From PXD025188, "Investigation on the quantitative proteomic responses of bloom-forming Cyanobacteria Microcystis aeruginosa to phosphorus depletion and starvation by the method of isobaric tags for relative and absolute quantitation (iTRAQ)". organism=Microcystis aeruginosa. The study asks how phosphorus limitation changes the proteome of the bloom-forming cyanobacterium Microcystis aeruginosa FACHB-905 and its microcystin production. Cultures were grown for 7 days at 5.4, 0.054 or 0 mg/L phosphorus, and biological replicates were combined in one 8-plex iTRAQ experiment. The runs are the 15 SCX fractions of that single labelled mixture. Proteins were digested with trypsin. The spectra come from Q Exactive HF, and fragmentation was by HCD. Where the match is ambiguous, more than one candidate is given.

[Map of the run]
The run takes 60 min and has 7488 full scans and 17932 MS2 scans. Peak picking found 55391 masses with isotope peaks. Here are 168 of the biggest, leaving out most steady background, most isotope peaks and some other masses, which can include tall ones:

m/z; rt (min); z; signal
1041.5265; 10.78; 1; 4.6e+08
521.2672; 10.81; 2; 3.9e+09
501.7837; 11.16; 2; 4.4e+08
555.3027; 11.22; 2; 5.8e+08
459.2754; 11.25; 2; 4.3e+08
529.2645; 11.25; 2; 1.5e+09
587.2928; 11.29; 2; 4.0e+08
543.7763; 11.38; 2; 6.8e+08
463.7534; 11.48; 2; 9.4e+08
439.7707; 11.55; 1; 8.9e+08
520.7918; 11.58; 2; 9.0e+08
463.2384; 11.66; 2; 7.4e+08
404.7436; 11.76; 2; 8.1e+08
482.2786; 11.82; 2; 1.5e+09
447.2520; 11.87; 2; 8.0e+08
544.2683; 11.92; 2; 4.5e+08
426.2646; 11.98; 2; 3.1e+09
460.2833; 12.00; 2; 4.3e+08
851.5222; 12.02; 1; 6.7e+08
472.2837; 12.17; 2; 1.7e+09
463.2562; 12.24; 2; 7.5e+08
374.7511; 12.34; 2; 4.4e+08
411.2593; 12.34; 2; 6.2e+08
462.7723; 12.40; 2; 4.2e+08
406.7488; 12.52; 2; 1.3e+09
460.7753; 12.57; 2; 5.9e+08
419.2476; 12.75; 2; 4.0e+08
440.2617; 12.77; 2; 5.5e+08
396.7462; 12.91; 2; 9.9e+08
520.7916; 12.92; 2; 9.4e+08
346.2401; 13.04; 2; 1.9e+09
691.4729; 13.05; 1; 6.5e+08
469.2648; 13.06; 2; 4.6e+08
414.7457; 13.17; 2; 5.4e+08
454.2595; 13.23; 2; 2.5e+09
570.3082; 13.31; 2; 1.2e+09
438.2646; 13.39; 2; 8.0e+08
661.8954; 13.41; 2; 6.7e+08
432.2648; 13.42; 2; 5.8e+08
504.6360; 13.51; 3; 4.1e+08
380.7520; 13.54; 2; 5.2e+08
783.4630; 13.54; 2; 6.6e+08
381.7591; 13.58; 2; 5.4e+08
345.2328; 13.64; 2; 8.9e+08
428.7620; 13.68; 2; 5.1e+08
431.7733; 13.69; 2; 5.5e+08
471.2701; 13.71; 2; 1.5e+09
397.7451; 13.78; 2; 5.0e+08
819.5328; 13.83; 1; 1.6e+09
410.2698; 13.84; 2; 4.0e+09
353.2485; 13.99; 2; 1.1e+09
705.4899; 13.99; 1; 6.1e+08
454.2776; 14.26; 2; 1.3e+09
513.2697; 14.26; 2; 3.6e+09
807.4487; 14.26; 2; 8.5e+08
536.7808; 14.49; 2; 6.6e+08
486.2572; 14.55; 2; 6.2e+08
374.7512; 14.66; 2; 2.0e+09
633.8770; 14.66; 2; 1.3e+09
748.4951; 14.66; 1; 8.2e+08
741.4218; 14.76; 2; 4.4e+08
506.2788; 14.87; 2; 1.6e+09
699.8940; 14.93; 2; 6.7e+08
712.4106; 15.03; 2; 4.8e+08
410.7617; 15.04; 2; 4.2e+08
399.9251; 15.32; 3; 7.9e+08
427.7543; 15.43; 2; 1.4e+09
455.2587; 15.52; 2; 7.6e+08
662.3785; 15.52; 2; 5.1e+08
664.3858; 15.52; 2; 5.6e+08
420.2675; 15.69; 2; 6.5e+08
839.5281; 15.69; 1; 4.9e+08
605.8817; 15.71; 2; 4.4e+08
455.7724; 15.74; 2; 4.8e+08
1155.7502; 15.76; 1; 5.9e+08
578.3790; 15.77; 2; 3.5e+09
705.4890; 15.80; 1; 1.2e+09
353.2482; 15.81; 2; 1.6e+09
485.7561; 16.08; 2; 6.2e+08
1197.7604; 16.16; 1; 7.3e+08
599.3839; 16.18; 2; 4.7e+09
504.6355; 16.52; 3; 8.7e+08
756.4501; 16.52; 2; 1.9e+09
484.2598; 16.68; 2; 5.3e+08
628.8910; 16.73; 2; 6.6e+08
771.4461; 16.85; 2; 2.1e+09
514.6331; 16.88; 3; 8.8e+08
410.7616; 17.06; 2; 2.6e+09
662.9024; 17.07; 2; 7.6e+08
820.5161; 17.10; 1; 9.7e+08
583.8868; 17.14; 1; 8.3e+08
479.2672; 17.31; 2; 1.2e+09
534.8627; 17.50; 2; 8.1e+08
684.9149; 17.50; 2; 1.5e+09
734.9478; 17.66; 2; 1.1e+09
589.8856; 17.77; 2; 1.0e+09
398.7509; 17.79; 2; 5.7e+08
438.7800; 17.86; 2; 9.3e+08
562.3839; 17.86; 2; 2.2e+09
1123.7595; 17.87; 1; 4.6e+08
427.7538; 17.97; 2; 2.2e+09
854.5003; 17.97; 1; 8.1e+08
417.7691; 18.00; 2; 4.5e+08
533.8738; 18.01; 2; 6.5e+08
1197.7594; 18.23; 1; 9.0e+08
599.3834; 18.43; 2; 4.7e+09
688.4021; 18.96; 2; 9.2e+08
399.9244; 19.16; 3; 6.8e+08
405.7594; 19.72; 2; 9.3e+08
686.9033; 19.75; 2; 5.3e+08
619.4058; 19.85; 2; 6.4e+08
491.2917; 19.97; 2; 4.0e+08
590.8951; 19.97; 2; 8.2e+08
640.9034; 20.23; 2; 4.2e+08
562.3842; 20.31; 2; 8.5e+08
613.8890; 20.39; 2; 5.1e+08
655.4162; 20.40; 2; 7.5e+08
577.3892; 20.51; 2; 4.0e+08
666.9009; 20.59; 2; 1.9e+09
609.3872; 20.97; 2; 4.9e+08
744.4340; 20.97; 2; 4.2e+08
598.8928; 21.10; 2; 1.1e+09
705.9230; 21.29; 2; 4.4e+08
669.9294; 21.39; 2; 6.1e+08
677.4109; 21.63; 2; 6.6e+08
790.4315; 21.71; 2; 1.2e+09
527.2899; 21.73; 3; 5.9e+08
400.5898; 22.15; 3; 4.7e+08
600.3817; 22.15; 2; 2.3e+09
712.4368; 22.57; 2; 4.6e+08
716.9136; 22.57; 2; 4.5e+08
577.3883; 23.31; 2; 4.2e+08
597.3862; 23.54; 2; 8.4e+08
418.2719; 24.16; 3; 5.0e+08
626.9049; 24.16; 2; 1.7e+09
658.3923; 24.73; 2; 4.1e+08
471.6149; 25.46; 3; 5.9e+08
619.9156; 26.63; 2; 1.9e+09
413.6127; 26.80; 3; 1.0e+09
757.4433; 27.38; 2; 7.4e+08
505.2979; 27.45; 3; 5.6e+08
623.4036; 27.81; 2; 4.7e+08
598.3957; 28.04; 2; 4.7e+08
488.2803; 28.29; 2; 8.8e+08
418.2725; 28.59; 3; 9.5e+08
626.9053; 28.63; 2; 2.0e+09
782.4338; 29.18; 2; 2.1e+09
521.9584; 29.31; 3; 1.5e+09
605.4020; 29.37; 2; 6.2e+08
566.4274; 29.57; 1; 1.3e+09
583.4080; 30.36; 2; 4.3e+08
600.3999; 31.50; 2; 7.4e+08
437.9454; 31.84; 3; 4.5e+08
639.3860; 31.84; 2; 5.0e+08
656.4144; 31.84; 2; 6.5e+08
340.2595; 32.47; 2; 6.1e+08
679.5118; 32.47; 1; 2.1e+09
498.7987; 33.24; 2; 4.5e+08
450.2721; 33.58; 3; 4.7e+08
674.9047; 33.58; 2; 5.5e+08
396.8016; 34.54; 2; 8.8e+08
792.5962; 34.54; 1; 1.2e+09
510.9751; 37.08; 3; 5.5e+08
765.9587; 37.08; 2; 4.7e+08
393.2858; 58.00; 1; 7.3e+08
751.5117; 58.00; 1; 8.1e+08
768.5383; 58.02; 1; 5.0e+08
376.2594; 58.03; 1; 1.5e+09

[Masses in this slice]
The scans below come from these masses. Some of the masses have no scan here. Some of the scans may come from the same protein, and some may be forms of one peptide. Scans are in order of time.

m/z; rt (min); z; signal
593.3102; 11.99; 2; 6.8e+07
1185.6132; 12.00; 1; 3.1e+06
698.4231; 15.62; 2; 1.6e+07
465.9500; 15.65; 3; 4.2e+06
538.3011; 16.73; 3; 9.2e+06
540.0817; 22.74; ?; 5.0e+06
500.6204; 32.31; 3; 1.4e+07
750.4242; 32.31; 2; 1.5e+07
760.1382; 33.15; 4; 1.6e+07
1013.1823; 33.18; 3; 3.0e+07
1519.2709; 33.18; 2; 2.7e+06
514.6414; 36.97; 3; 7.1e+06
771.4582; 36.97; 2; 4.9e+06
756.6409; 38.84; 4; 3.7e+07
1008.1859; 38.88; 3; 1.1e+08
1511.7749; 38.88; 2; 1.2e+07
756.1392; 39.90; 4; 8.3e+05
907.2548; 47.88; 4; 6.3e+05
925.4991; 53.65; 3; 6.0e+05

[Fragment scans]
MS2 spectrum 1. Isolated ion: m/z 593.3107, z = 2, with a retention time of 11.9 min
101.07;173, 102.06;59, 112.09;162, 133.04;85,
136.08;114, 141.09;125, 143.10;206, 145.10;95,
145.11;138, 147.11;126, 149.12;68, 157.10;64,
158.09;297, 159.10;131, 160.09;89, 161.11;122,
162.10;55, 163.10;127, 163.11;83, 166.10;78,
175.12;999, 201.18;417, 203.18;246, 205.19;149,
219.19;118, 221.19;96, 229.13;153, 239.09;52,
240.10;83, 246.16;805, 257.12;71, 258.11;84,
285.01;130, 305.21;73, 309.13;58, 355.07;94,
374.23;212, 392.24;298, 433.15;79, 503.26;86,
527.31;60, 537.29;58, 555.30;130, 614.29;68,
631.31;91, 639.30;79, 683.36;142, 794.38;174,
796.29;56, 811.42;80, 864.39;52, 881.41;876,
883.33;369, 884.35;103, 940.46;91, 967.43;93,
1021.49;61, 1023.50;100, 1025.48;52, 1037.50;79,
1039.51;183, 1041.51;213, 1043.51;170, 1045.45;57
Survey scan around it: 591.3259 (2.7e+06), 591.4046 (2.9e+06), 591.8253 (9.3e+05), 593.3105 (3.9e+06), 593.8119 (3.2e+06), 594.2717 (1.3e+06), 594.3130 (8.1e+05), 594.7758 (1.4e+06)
Ion assignments: y(1) +R at 175.12; y(2) +A at 246.16; y(4) +QE at 503.26; y(5) +Q at 631.31; y(6) +Y at 794.38; b(1) +(+304.21)-S at 392.24; b(2) +Y at 555.30; b(3) +Q at 683.36; b(4) +Q at 811.42; b(5) +E at 940.46; y(1)-NH3 at 158.09; y(2)-NH3 at 229.13; y(5)-NH3 at 614.29; b(2)-H2O at 537.29; a(2) at 527.31; Imm-Q at 101.07; Imm-E at 102.06; Imm-R-NH3 at 112.09; Imm-Y at 136.08
Likeliest peptide: (+304.21)-SYQQEAR
ID confidence: secure, 99%
Source protein: Probable phosphoketolase (MAE_34870, B0JMM4)

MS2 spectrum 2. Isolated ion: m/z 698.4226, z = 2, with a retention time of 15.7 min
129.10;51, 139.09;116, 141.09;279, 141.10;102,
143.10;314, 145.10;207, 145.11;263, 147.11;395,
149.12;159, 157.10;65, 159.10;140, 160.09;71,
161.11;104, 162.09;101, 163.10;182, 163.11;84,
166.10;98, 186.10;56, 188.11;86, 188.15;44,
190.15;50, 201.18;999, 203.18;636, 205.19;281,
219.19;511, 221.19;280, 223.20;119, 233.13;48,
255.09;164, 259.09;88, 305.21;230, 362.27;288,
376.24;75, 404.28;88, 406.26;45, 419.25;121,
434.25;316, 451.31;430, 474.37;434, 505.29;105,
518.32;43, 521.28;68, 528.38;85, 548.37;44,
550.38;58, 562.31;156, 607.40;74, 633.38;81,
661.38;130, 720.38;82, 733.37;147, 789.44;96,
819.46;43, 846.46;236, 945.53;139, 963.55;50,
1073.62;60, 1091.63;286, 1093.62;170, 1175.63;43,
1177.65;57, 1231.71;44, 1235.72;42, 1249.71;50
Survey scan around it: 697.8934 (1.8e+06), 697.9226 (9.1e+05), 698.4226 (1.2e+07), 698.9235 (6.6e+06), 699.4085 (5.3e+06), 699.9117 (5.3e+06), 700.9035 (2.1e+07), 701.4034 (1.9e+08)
Ion assignments: y(1) +K(+304.21) at 451.31; y(2) +V at 550.38; y(3) +G at 607.40; b(1) +(+304.21)-E at 434.25; b(2) +A at 505.29; b(3) +G at 562.31; b(4) +V at 661.38; b(5) +Q at 789.44; b(6) +G at 846.46; b(7) +V at 945.53; a(1) at 406.26; a(4) at 633.38; intact tag at 305.21
Likeliest peptide: (+304.21)-EAGVQGVK(+304.21)
ID confidence: probable, 90%
Source protein: 3-methyl-2-oxobutanoate hydroxymethyltransferase (panB, B0JGU8)

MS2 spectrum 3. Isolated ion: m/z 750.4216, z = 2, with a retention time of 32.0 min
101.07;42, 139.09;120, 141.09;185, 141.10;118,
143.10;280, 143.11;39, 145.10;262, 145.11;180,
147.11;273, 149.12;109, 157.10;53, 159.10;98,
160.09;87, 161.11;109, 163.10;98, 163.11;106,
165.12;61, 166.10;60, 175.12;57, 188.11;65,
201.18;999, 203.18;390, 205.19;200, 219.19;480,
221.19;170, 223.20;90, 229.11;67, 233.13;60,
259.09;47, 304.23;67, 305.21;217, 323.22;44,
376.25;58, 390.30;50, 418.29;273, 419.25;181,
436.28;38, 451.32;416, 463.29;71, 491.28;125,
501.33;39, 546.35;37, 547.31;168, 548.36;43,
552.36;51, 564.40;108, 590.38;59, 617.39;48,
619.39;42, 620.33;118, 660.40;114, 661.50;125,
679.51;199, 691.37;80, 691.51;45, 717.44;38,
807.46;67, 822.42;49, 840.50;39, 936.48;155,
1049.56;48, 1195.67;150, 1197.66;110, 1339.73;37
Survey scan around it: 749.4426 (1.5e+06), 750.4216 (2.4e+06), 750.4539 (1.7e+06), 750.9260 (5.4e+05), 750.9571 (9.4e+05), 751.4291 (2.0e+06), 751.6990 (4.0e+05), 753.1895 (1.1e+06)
Ion assignments: y(1) +K(+304.21) at 451.32; y(2) +I at 564.40; b(1) +(+304.21)-W at 491.28; b(2) +E at 620.33; b(3) +A at 691.37; b(4) +M at 822.42; b(6) +NI at 1049.56; a(1) at 463.29; intact tag at 305.21
Likeliest peptide: (+304.21)-WEAMNIK(+304.21)
ID confidence: probable, 90%
Source protein: Small ribosomal subunit protein uS13 (rpsM, B0JY40)

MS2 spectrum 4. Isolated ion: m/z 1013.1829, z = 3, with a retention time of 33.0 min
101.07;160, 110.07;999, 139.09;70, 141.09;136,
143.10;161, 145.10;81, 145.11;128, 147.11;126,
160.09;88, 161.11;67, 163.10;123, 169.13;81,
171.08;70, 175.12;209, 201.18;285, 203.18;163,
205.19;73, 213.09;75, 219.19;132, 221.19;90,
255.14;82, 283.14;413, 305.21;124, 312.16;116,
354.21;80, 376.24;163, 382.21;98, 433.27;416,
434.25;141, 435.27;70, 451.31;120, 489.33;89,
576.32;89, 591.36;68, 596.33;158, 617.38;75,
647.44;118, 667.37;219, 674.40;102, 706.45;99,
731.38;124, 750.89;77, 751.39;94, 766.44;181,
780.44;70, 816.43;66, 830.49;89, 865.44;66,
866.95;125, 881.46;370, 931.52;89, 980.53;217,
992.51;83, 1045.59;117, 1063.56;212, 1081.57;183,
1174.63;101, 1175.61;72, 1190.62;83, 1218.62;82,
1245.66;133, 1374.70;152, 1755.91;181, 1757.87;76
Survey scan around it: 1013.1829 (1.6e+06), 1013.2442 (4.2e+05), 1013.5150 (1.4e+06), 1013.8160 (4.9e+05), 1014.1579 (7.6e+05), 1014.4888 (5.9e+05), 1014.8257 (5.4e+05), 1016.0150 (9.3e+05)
Ion assignments: y(1) +R at 175.12; y(3) +FL at 435.27; y(5) +GV at 591.36; b(1) +(+304.21)-Q at 433.27; b(2) +Y at 596.33; b(3) +A at 667.37; b(4) +V at 766.44; b(5) +D at 881.46; b(6) +V at 980.53; b(7) +T at 1081.57; b(8) +H at 1218.62; b(11)^2 +PGQ at 750.89; y(8)-CH4SO at 830.49; y(13)-CH4SO at 1374.70; b(7)-H2O at 1063.56; internal PGQ at 283.14; internal PGQV at 382.21; Imm-Q at 101.07; Imm-H at 110.07; intact tag at 305.21; b(11)^2 13C at 751.39
Likeliest peptide: (+304.21)-QYAVDVTHPGQVEAENTGVM(+15.99)GVFLR
ID confidence: secure, 99%
Source protein: Probable phosphoketolase (MAE_34870, B0JMM4)

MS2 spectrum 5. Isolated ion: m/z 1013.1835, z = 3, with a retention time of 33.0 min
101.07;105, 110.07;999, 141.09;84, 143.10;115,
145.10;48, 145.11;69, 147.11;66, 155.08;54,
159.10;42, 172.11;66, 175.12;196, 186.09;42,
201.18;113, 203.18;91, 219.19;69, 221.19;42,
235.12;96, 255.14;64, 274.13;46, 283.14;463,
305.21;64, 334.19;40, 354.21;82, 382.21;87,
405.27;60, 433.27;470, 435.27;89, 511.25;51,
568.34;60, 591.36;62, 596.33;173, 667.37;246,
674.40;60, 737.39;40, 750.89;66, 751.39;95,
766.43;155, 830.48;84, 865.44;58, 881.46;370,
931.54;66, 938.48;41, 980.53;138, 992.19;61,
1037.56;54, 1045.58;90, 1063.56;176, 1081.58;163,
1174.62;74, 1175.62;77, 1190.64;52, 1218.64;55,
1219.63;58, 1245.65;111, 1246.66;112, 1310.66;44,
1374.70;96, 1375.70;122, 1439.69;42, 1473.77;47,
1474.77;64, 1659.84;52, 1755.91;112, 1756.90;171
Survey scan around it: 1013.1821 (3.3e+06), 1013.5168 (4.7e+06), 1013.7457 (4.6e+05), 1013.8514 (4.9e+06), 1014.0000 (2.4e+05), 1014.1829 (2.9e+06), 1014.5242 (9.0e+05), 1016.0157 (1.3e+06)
Same precursor as scan 4 and at about the same time. Shared peaks include scan 4's b(5), b(6), b(7), b(8), b(11)^2, y(1), y(3) and y(5).
Ion assignments: y(1) +R at 175.12; y(3) +FL at 435.27; y(5) +GV at 591.36; b(1) +(+304.21)-Q at 433.27; b(2) +Y at 596.33; b(3) +A at 667.37; b(4) +V at 766.43; b(5) +D at 881.46; b(6) +V at 980.53; b(7) +T at 1081.58; b(8) +H at 1218.64; b(11)^2 +PGQ at 750.89; y(8)-CH4SO at 830.48; y(10)-CH4SO at 1045.58; y(11)-CH4SO at 1174.62; y(12)-CH4SO at 1245.65; y(13)-CH4SO at 1374.70; y(14)-CH4SO at 1473.77; b(7)-H2O at 1063.56; a(1) at 405.27; a(2) at 568.34; a(8) at 1190.64; internal PG at 155.08; internal GQ at 186.09; internal HP at 235.12; internal PGQ at 283.14; internal PGQV at 382.21; internal PGQVE at 511.25; Imm-Q at 101.07; Imm-H at 110.07; b(11)^2 13C at 751.39; y(11)-CH4SO 13C at 1175.62; b(8) 13C at 1219.63; y(12)-CH4SO 13C at 1246.66; y(13)-CH4SO 13C at 1375.70; y(14)-CH4SO 13C at 1474.77
Likeliest peptide: (+304.21)-QYAVDVTHPGQVEAENTGVM(+15.99)GVFLR
ID confidence: secure, 99%
Source protein: Probable phosphoketolase (MAE_34870, B0JMM4)

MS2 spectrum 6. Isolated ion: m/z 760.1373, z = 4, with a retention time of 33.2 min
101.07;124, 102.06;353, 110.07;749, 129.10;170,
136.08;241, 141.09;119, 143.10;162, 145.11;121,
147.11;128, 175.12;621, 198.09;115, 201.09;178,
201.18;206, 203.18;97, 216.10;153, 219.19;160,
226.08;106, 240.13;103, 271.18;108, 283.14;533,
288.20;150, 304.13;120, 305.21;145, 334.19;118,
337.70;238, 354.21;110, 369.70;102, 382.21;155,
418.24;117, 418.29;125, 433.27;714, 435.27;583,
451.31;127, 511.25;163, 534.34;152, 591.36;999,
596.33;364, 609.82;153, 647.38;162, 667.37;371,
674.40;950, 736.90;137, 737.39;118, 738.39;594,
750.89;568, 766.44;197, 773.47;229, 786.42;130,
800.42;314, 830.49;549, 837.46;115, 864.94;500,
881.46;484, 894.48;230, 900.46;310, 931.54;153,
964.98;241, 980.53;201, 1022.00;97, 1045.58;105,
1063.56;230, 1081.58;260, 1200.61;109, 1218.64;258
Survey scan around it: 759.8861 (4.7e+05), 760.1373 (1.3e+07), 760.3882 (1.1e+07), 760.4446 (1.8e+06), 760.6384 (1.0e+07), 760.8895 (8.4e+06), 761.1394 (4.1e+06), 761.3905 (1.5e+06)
The same neutral mass as scan 4, in a different charge state and at about the same time. Recurring here: scan 4's b(5), b(6), b(7), b(8), b(11)^2, y(1), y(3) and y(5).
Ion assignments: y(1) +R at 175.12; y(2) +L at 288.20; y(3) +F at 435.27; y(4) +V at 534.34; y(5) +G at 591.36; y(6) +M(+15.99) at 738.39; y(6)^2 at 369.70; y(7) +V at 837.46; y(8) +G at 894.48; b(1) +(+304.21)-Q at 433.27; b(2) +Y at 596.33; b(3) +A at 667.37; b(4) +V at 766.44; b(5) +D at 881.46; b(6) +V at 980.53; b(7) +T at 1081.58; b(8) +H at 1218.64; b(8)^2 at 609.82; b(11)^2 +PGQ at 750.89; b(12)^2 +V at 800.42; b(13)^2 +E at 864.94; b(14)^2 +A at 900.46; b(15)^2 +E at 964.98; b(16)^2 +N at 1022.00; y(2)-NH3 at 271.18; y(3)-NH3 at 418.24; y(6)-CH4SO at 674.40; y(6)-CH4SO^2 at 337.70; y(7)-CH4SO at 773.47; y(8)-CH4SO at 830.49; y(9)-CH4SO at 931.54; y(10)-CH4SO at 1045.58; b(7)-H2O at 1063.56; b(8)-H2O at 1200.61; internal NT-H2O at 198.09; internal EA at 201.09; internal NT at 216.10; internal PGQ at 283.14; internal GVM(+15.99) at 304.13; internal PGQV at 382.21; internal PGQVE at 511.25; Imm-Q at 101.07; Imm-E at 102.06; Imm-H at 110.07; Imm-Y at 136.08
Likeliest peptide: (+304.21)-QYAVDVTHPGQVEAENTGVM(+15.99)GVFLR
ID confidence: secure, 99%
Source protein: Probable phosphoketolase (MAE_34870, B0JMM4)

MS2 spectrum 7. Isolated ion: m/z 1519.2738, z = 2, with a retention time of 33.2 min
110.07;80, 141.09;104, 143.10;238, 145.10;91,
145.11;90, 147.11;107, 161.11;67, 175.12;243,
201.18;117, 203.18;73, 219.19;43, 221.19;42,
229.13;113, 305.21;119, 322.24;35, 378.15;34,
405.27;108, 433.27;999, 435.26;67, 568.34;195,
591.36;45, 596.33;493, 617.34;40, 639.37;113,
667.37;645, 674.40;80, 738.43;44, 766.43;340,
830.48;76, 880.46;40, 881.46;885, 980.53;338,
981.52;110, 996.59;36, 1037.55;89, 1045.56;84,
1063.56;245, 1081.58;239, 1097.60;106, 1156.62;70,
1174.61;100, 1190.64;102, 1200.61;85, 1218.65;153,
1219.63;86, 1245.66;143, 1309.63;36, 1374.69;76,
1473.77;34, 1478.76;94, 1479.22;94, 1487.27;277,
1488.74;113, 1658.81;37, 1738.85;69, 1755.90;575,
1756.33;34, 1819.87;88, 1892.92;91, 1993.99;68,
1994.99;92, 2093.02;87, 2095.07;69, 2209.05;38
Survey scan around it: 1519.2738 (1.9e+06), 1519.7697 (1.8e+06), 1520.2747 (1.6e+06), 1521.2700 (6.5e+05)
Same neutral mass as scan 5, at another charge and at about the same time. The peaks in common include that scan's b(4), b(5), b(6), b(7), b(8), y(1), y(3) and y(5).
Ion assignments: y(1) +R at 175.12; y(3) +FL at 435.26; y(5) +GV at 591.36; y(12) at 1309.63; y(17) at 1819.87; b(1) +(+304.21)-Q at 433.27; b(2) +Y at 596.33; b(3) +A at 667.37; b(4) +V at 766.43; b(5) +D at 881.46; b(6) +V at 980.53; b(7) +T at 1081.58; b(8) +H at 1218.65; y(6)-CH4SO at 674.40; y(8)-CH4SO at 830.48; y(11)-CH4SO at 1174.61; y(12)-CH4SO at 1245.66; y(13)-CH4SO at 1374.69; y(17)-CH4SO at 1755.90; y(19)-CH4SO at 1993.99; b(7)-H2O at 1063.56; b(8)-H2O at 1200.61; a(1) at 405.27; a(2) at 568.34; a(3) at 639.37; a(8) at 1190.64; Imm-H at 110.07; y(19)-CH4SO 13C at 1994.99
Likeliest peptide: (+304.21)-QYAVDVTHPGQVEAENTGVM(+15.99)GVFLR
ID confidence: probable, 90%
Source protein: Probable phosphoketolase (MAE_34870, B0JMM4)

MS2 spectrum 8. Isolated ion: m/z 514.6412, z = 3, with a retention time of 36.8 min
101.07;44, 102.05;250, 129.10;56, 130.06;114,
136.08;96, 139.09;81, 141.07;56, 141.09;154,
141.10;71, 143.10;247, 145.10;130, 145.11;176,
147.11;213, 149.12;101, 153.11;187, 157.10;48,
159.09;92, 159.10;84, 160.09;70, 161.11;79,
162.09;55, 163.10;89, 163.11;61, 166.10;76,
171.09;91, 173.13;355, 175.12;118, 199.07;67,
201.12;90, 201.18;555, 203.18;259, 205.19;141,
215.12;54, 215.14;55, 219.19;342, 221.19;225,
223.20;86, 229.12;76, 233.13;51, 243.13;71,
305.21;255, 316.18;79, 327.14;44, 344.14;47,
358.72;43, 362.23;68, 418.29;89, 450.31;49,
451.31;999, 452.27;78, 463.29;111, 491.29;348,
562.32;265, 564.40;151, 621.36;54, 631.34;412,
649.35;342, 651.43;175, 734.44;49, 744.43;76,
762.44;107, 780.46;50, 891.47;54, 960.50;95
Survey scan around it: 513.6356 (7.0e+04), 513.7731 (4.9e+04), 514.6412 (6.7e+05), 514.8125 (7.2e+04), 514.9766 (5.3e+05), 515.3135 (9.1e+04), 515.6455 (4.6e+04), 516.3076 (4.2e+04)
Ion assignments: y(1) +K(+304.21) at 451.31; y(2) +L at 564.40; y(3) +S at 651.43; y(4) +E at 780.46; b(1) +(+304.21)-W at 491.29; b(2) +A at 562.32; b(3) +S at 649.35; b(4) +L at 762.44; b(5) +E at 891.47; b(3)-H2O at 631.34; b(4)-H2O at 744.43; b(6)-H2O at 960.50; a(1) at 463.29; a(3) at 621.36; a(4) at 734.44; Imm-E at 102.05; Imm-W at 159.09; intact tag at 305.21
Likeliest peptide: (+304.21)-WASLESLK(+304.21)
ID confidence: secure, 98%
Source protein: Metal-binding protein (MAE_13020, B0JTT6)

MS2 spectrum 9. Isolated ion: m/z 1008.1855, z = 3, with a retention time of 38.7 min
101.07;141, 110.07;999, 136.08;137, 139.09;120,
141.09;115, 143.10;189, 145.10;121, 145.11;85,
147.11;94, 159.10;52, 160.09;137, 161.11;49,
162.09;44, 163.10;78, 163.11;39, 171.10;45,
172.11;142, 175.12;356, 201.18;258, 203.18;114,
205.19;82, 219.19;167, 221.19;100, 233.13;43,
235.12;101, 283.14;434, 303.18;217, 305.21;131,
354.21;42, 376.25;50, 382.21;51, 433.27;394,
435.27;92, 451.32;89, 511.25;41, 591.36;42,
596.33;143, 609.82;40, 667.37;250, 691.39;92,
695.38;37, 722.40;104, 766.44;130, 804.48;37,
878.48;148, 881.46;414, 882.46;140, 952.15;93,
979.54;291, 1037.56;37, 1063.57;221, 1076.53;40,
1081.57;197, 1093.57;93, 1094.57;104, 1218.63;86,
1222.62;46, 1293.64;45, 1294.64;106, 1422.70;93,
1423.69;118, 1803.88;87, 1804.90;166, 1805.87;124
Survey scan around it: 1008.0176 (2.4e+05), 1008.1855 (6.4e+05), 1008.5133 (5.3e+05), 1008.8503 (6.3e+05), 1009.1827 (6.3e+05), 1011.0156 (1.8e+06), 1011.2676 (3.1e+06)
Ion assignments: y(1) +R at 175.12; y(3) +FL at 435.27; y(5) +GV at 591.36; y(6) +M at 722.40; y(8) +GV at 878.48; y(9) +T at 979.54; y(10) +N at 1093.57; y(11) +E at 1222.62; y(12) +A at 1293.64; y(13) +E at 1422.70; y(17) at 1803.88; b(1) +(+304.21)-Q at 433.27; b(2) +Y at 596.33; b(3) +A at 667.37; b(4) +V at 766.44; b(5) +D at 881.46; b(7) +VT at 1081.57; b(8) +H at 1218.63; b(8)^2 at 609.82; y(10)-NH3 at 1076.53; b(7)-H2O at 1063.57; internal HP at 235.12; internal PGQ at 283.14; internal PGQV at 382.21; internal PGQVE at 511.25; Imm-Q at 101.07; Imm-H at 110.07; Imm-Y at 136.08; y(10) 13C at 1094.57; y(12) 13C at 1294.64
Likeliest peptide: (+304.21)-QYAVDVTHPGQVEAENTGVMGVFLR via the M+1 peak
ID confidence: probable, 85%
Source protein: Probable phosphoketolase (MAE_34870, B0JMM4)

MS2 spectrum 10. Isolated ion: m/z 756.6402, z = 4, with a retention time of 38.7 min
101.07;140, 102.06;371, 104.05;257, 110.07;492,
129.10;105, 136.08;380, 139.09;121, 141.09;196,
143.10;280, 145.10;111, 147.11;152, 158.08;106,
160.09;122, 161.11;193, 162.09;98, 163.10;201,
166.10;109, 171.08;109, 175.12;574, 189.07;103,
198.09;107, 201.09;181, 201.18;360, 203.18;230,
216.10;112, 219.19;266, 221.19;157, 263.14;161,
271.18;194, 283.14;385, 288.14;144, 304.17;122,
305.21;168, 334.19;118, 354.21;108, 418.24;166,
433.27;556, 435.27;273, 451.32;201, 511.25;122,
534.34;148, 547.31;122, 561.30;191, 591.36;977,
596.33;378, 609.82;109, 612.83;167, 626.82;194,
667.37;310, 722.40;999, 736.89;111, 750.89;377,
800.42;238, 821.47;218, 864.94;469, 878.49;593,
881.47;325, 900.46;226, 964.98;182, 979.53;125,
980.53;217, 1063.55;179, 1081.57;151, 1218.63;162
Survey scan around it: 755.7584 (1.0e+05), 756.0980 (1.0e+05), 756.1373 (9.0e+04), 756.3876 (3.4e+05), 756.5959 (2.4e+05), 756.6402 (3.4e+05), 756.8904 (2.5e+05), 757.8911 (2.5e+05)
Ion assignments: y(1) +R at 175.12; y(3) +FL at 435.27; y(4) +V at 534.34; y(5) +G at 591.36; y(6) +M at 722.40; y(7) +V at 821.47; y(8) +G at 878.49; y(9) +T at 979.53; b(1) +(+304.21)-Q at 433.27; b(2) +Y at 596.33; b(3) +A at 667.37; b(5) +VD at 881.47; b(6) +V at 980.53; b(7) +T at 1081.57; b(8) +H at 1218.63; b(8)^2 at 609.82; b(11)^2 +PGQ at 750.89; b(12)^2 +V at 800.42; b(13)^2 +E at 864.94; b(14)^2 +A at 900.46; b(15)^2 +E at 964.98; y(2)-NH3 at 271.18; y(3)-NH3 at 418.24; b(7)-H2O at 1063.55; internal MG at 189.07; internal NT-H2O at 198.09; internal EA at 201.09; internal NT at 216.10; internal PGQ at 283.14; internal GVM at 288.14; internal GVF at 304.17; internal PGQVE at 511.25; Imm-Q at 101.07; Imm-E at 102.06; Imm-M at 104.05; Imm-H at 110.07; Imm-Y at 136.08
Likeliest peptide: (+304.21)-QYAVDVTHPGQVEAENTGVMGVFLR via the M+2 peak
ID confidence: probable, 95%
Source protein: Probable phosphoketolase (MAE_34870, B0JMM4)

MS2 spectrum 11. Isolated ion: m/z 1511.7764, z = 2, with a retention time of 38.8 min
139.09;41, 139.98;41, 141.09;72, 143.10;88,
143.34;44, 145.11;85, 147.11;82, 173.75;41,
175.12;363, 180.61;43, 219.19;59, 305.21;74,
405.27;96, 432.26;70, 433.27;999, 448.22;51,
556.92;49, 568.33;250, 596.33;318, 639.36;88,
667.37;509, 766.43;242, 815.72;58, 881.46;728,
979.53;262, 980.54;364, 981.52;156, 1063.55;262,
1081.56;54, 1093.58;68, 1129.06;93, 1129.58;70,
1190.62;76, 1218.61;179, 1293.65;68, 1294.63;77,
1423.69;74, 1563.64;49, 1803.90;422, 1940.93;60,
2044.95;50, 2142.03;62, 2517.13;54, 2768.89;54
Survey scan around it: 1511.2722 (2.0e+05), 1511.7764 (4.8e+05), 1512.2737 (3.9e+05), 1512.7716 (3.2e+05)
Ion assignments: y(1) +R at 175.12; y(9) at 979.53; y(10) +N at 1093.58; y(12) +AE at 1293.65; y(17) at 1803.90; y(18) +H at 1940.93; b(1) +(+304.21)-Q at 433.27; b(2) +Y at 596.33; b(3) +A at 667.37; b(4) +V at 766.43; b(5) +D at 881.46; b(6) +V at 980.54; b(7) +T at 1081.56; b(8) +H at 1218.61; b(7)-H2O at 1063.55; a(1) at 405.27; a(2) at 568.33; a(3) at 639.36
Likeliest peptide: (+304.21)-QYAVDVTHPGQVEAENTGVMGVFLR via the M+1 peak
ID confidence: secure, 99%
Source protein: Probable phosphoketolase (MAE_34870, B0JMM4)

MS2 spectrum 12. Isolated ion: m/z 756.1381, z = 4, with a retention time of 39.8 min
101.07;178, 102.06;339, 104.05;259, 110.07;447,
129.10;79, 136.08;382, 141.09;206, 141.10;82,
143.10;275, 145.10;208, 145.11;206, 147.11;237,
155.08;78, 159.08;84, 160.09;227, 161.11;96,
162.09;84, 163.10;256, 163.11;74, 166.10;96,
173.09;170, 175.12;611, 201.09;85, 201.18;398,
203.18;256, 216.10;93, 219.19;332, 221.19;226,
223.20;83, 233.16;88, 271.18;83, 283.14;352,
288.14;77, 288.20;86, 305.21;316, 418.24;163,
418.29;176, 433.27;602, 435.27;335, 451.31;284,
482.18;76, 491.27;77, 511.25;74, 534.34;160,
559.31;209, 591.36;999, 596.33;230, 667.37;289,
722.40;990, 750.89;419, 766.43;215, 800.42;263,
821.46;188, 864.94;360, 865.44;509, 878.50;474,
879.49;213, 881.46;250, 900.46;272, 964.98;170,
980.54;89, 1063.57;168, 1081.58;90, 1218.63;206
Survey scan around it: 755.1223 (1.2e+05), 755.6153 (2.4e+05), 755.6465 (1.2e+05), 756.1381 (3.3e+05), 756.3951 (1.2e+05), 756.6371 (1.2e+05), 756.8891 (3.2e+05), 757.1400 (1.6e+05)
Relative to scan 6, this peptide measures about 16.00 Da lighter. Shared peaks include scan 6's b(13)^2, b(14)^2, b(15)^2, y(1), y(2), y(3), y(4) and y(5). Shifted by that mass: scan 6's y(6) to 722.40, y(7) to 821.46, y(8) to 878.50.
Ion assignments: y(1) +R at 175.12; y(2) +L at 288.20; y(3) +F at 435.27; y(4) +V at 534.34; y(5) +G at 591.36; y(6) +M at 722.40; y(7) +V at 821.46; y(8) +G at 878.50; b(1) +(+304.21)-Q at 433.27; b(2) +Y at 596.33; b(3) +A at 667.37; b(4) +V at 766.43; b(5) +D at 881.46; b(6) +V at 980.54; b(7) +T at 1081.58; b(8) +H at 1218.63; b(11)^2 +PGQ at 750.89; b(12)^2 +V at 800.42; b(13)^2 +E at 864.94; b(14)^2 +A at 900.46; b(15)^2 +E at 964.98; y(2)-NH3 at 271.18; y(3)-NH3 at 418.24; b(7)-H2O at 1063.57; internal PG at 155.08; internal TG at 159.08; internal EA-CO at 173.09; internal EA at 201.09; internal NT at 216.10; internal PGQ at 283.14; internal GVM at 288.14; internal PGQVE at 511.25; Imm-Q at 101.07; Imm-E at 102.06; Imm-M at 104.05; Imm-H at 110.07; Imm-Y at 136.08; intact tag at 305.21; b(13)^2 13C at 865.44
Likeliest peptide: (+304.21)-QYAVDVTHPGQVEAENTGVMGVFLR
ID confidence: secure, 99%
Source protein: Probable phosphoketolase (MAE_34870, B0JMM4)

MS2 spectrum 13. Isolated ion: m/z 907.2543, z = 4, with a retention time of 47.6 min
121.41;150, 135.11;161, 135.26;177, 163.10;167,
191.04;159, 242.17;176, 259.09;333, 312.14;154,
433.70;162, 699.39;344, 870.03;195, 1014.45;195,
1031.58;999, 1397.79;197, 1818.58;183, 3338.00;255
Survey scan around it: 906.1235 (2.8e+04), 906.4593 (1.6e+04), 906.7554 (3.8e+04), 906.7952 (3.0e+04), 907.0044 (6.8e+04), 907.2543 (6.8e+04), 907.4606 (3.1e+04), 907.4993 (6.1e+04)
Ion assignments: y(9) at 1031.58; b(9) at 1397.79; b(9)^2 at 699.39
Likeliest peptide: (+304.21)-GDTATGGTK(+304.21)PAIVETGAQVMVPLFISIGER via the M+2 peak
ID confidence: uncertain, 60%
Source protein: Elongation factor P (efp, B0JHV3), if the peptide is right

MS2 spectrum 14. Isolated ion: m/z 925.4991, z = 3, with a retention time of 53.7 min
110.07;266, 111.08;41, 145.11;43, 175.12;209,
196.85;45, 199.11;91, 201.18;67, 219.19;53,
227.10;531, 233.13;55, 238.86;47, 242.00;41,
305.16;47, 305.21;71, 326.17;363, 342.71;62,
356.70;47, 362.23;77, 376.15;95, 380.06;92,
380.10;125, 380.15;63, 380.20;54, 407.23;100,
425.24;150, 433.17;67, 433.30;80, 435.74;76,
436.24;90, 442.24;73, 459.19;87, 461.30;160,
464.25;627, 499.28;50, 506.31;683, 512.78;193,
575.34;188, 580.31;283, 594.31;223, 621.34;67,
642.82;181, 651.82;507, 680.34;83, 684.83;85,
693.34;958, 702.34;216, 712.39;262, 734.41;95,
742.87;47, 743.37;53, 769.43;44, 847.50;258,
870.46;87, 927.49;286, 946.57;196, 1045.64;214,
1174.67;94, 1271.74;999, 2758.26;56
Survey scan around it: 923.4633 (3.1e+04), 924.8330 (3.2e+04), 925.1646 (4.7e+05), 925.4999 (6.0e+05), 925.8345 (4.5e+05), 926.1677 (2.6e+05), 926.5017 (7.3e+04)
Ion assignments: no ion series assigned
Likeliest peptide: none found

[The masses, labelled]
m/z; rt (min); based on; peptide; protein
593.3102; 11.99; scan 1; (+304.21)-SYQQEAR; Probable phosphoketolase (B0JMM4)
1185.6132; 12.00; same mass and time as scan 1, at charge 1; (+304.21)-SYQQEAR; Probable phosphoketolase (B0JMM4)
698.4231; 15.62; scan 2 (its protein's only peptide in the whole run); (+304.21)-EAGVQGVK(+304.21); panB (rests on one peptide)
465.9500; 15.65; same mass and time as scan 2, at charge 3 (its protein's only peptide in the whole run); (+304.21)-EAGVQGVK(+304.21); panB (rests on one peptide)
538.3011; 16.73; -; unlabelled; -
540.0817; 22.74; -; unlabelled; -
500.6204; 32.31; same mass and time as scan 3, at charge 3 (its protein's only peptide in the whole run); (+304.21)-WEAMNIK(+304.21); rpsM (rests on one peptide)
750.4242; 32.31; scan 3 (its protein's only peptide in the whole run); (+304.21)-WEAMNIK(+304.21); rpsM (rests on one peptide)
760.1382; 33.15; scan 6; (+304.21)-QYAVDVTHPGQVEAENTGVM(+15.99)GVFLR; Probable phosphoketolase (B0JMM4)
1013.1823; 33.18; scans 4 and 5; (+304.21)-QYAVDVTHPGQVEAENTGVM(+15.99)GVFLR; Probable phosphoketolase (B0JMM4)
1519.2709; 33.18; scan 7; (+304.21)-QYAVDVTHPGQVEAENTGVM(+15.99)GVFLR; Probable phosphoketolase (B0JMM4)
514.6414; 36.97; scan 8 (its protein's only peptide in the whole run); (+304.21)-WASLESLK(+304.21); Metal-binding protein (B0JTT6) (rests on one peptide)
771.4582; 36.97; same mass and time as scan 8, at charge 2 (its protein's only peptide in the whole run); (+304.21)-WASLESLK(+304.21); Metal-binding protein (B0JTT6) (rests on one peptide)
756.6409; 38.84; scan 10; (+304.21)-QYAVDVTHPGQVEAENTGVMGVFLR via the M+2 peak; Probable phosphoketolase (B0JMM4)
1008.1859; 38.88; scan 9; (+304.21)-QYAVDVTHPGQVEAENTGVMGVFLR via the M+1 peak; Probable phosphoketolase (B0JMM4)
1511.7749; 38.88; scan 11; (+304.21)-QYAVDVTHPGQVEAENTGVMGVFLR via the M+1 peak; Probable phosphoketolase (B0JMM4)
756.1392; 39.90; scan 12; (+304.21)-QYAVDVTHPGQVEAENTGVMGVFLR; Probable phosphoketolase (B0JMM4)
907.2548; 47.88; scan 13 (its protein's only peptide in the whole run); (+304.21)-GDTATGGTK(+304.21)PAIVETGAQVMVPLFISIGER via the M+2 peak (uncertain); efp, if the peptide is right (rests on one peptide)
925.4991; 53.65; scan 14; unlabelled; -

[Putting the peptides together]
- Scans 1, 4, 5, 6, 7, 9, 10, 11 and 12: 2 peptides of Probable phosphoketolase (MAE_34870, B0JMM4). These scans cover residues 273-279 and 392-416 of its 806 residues.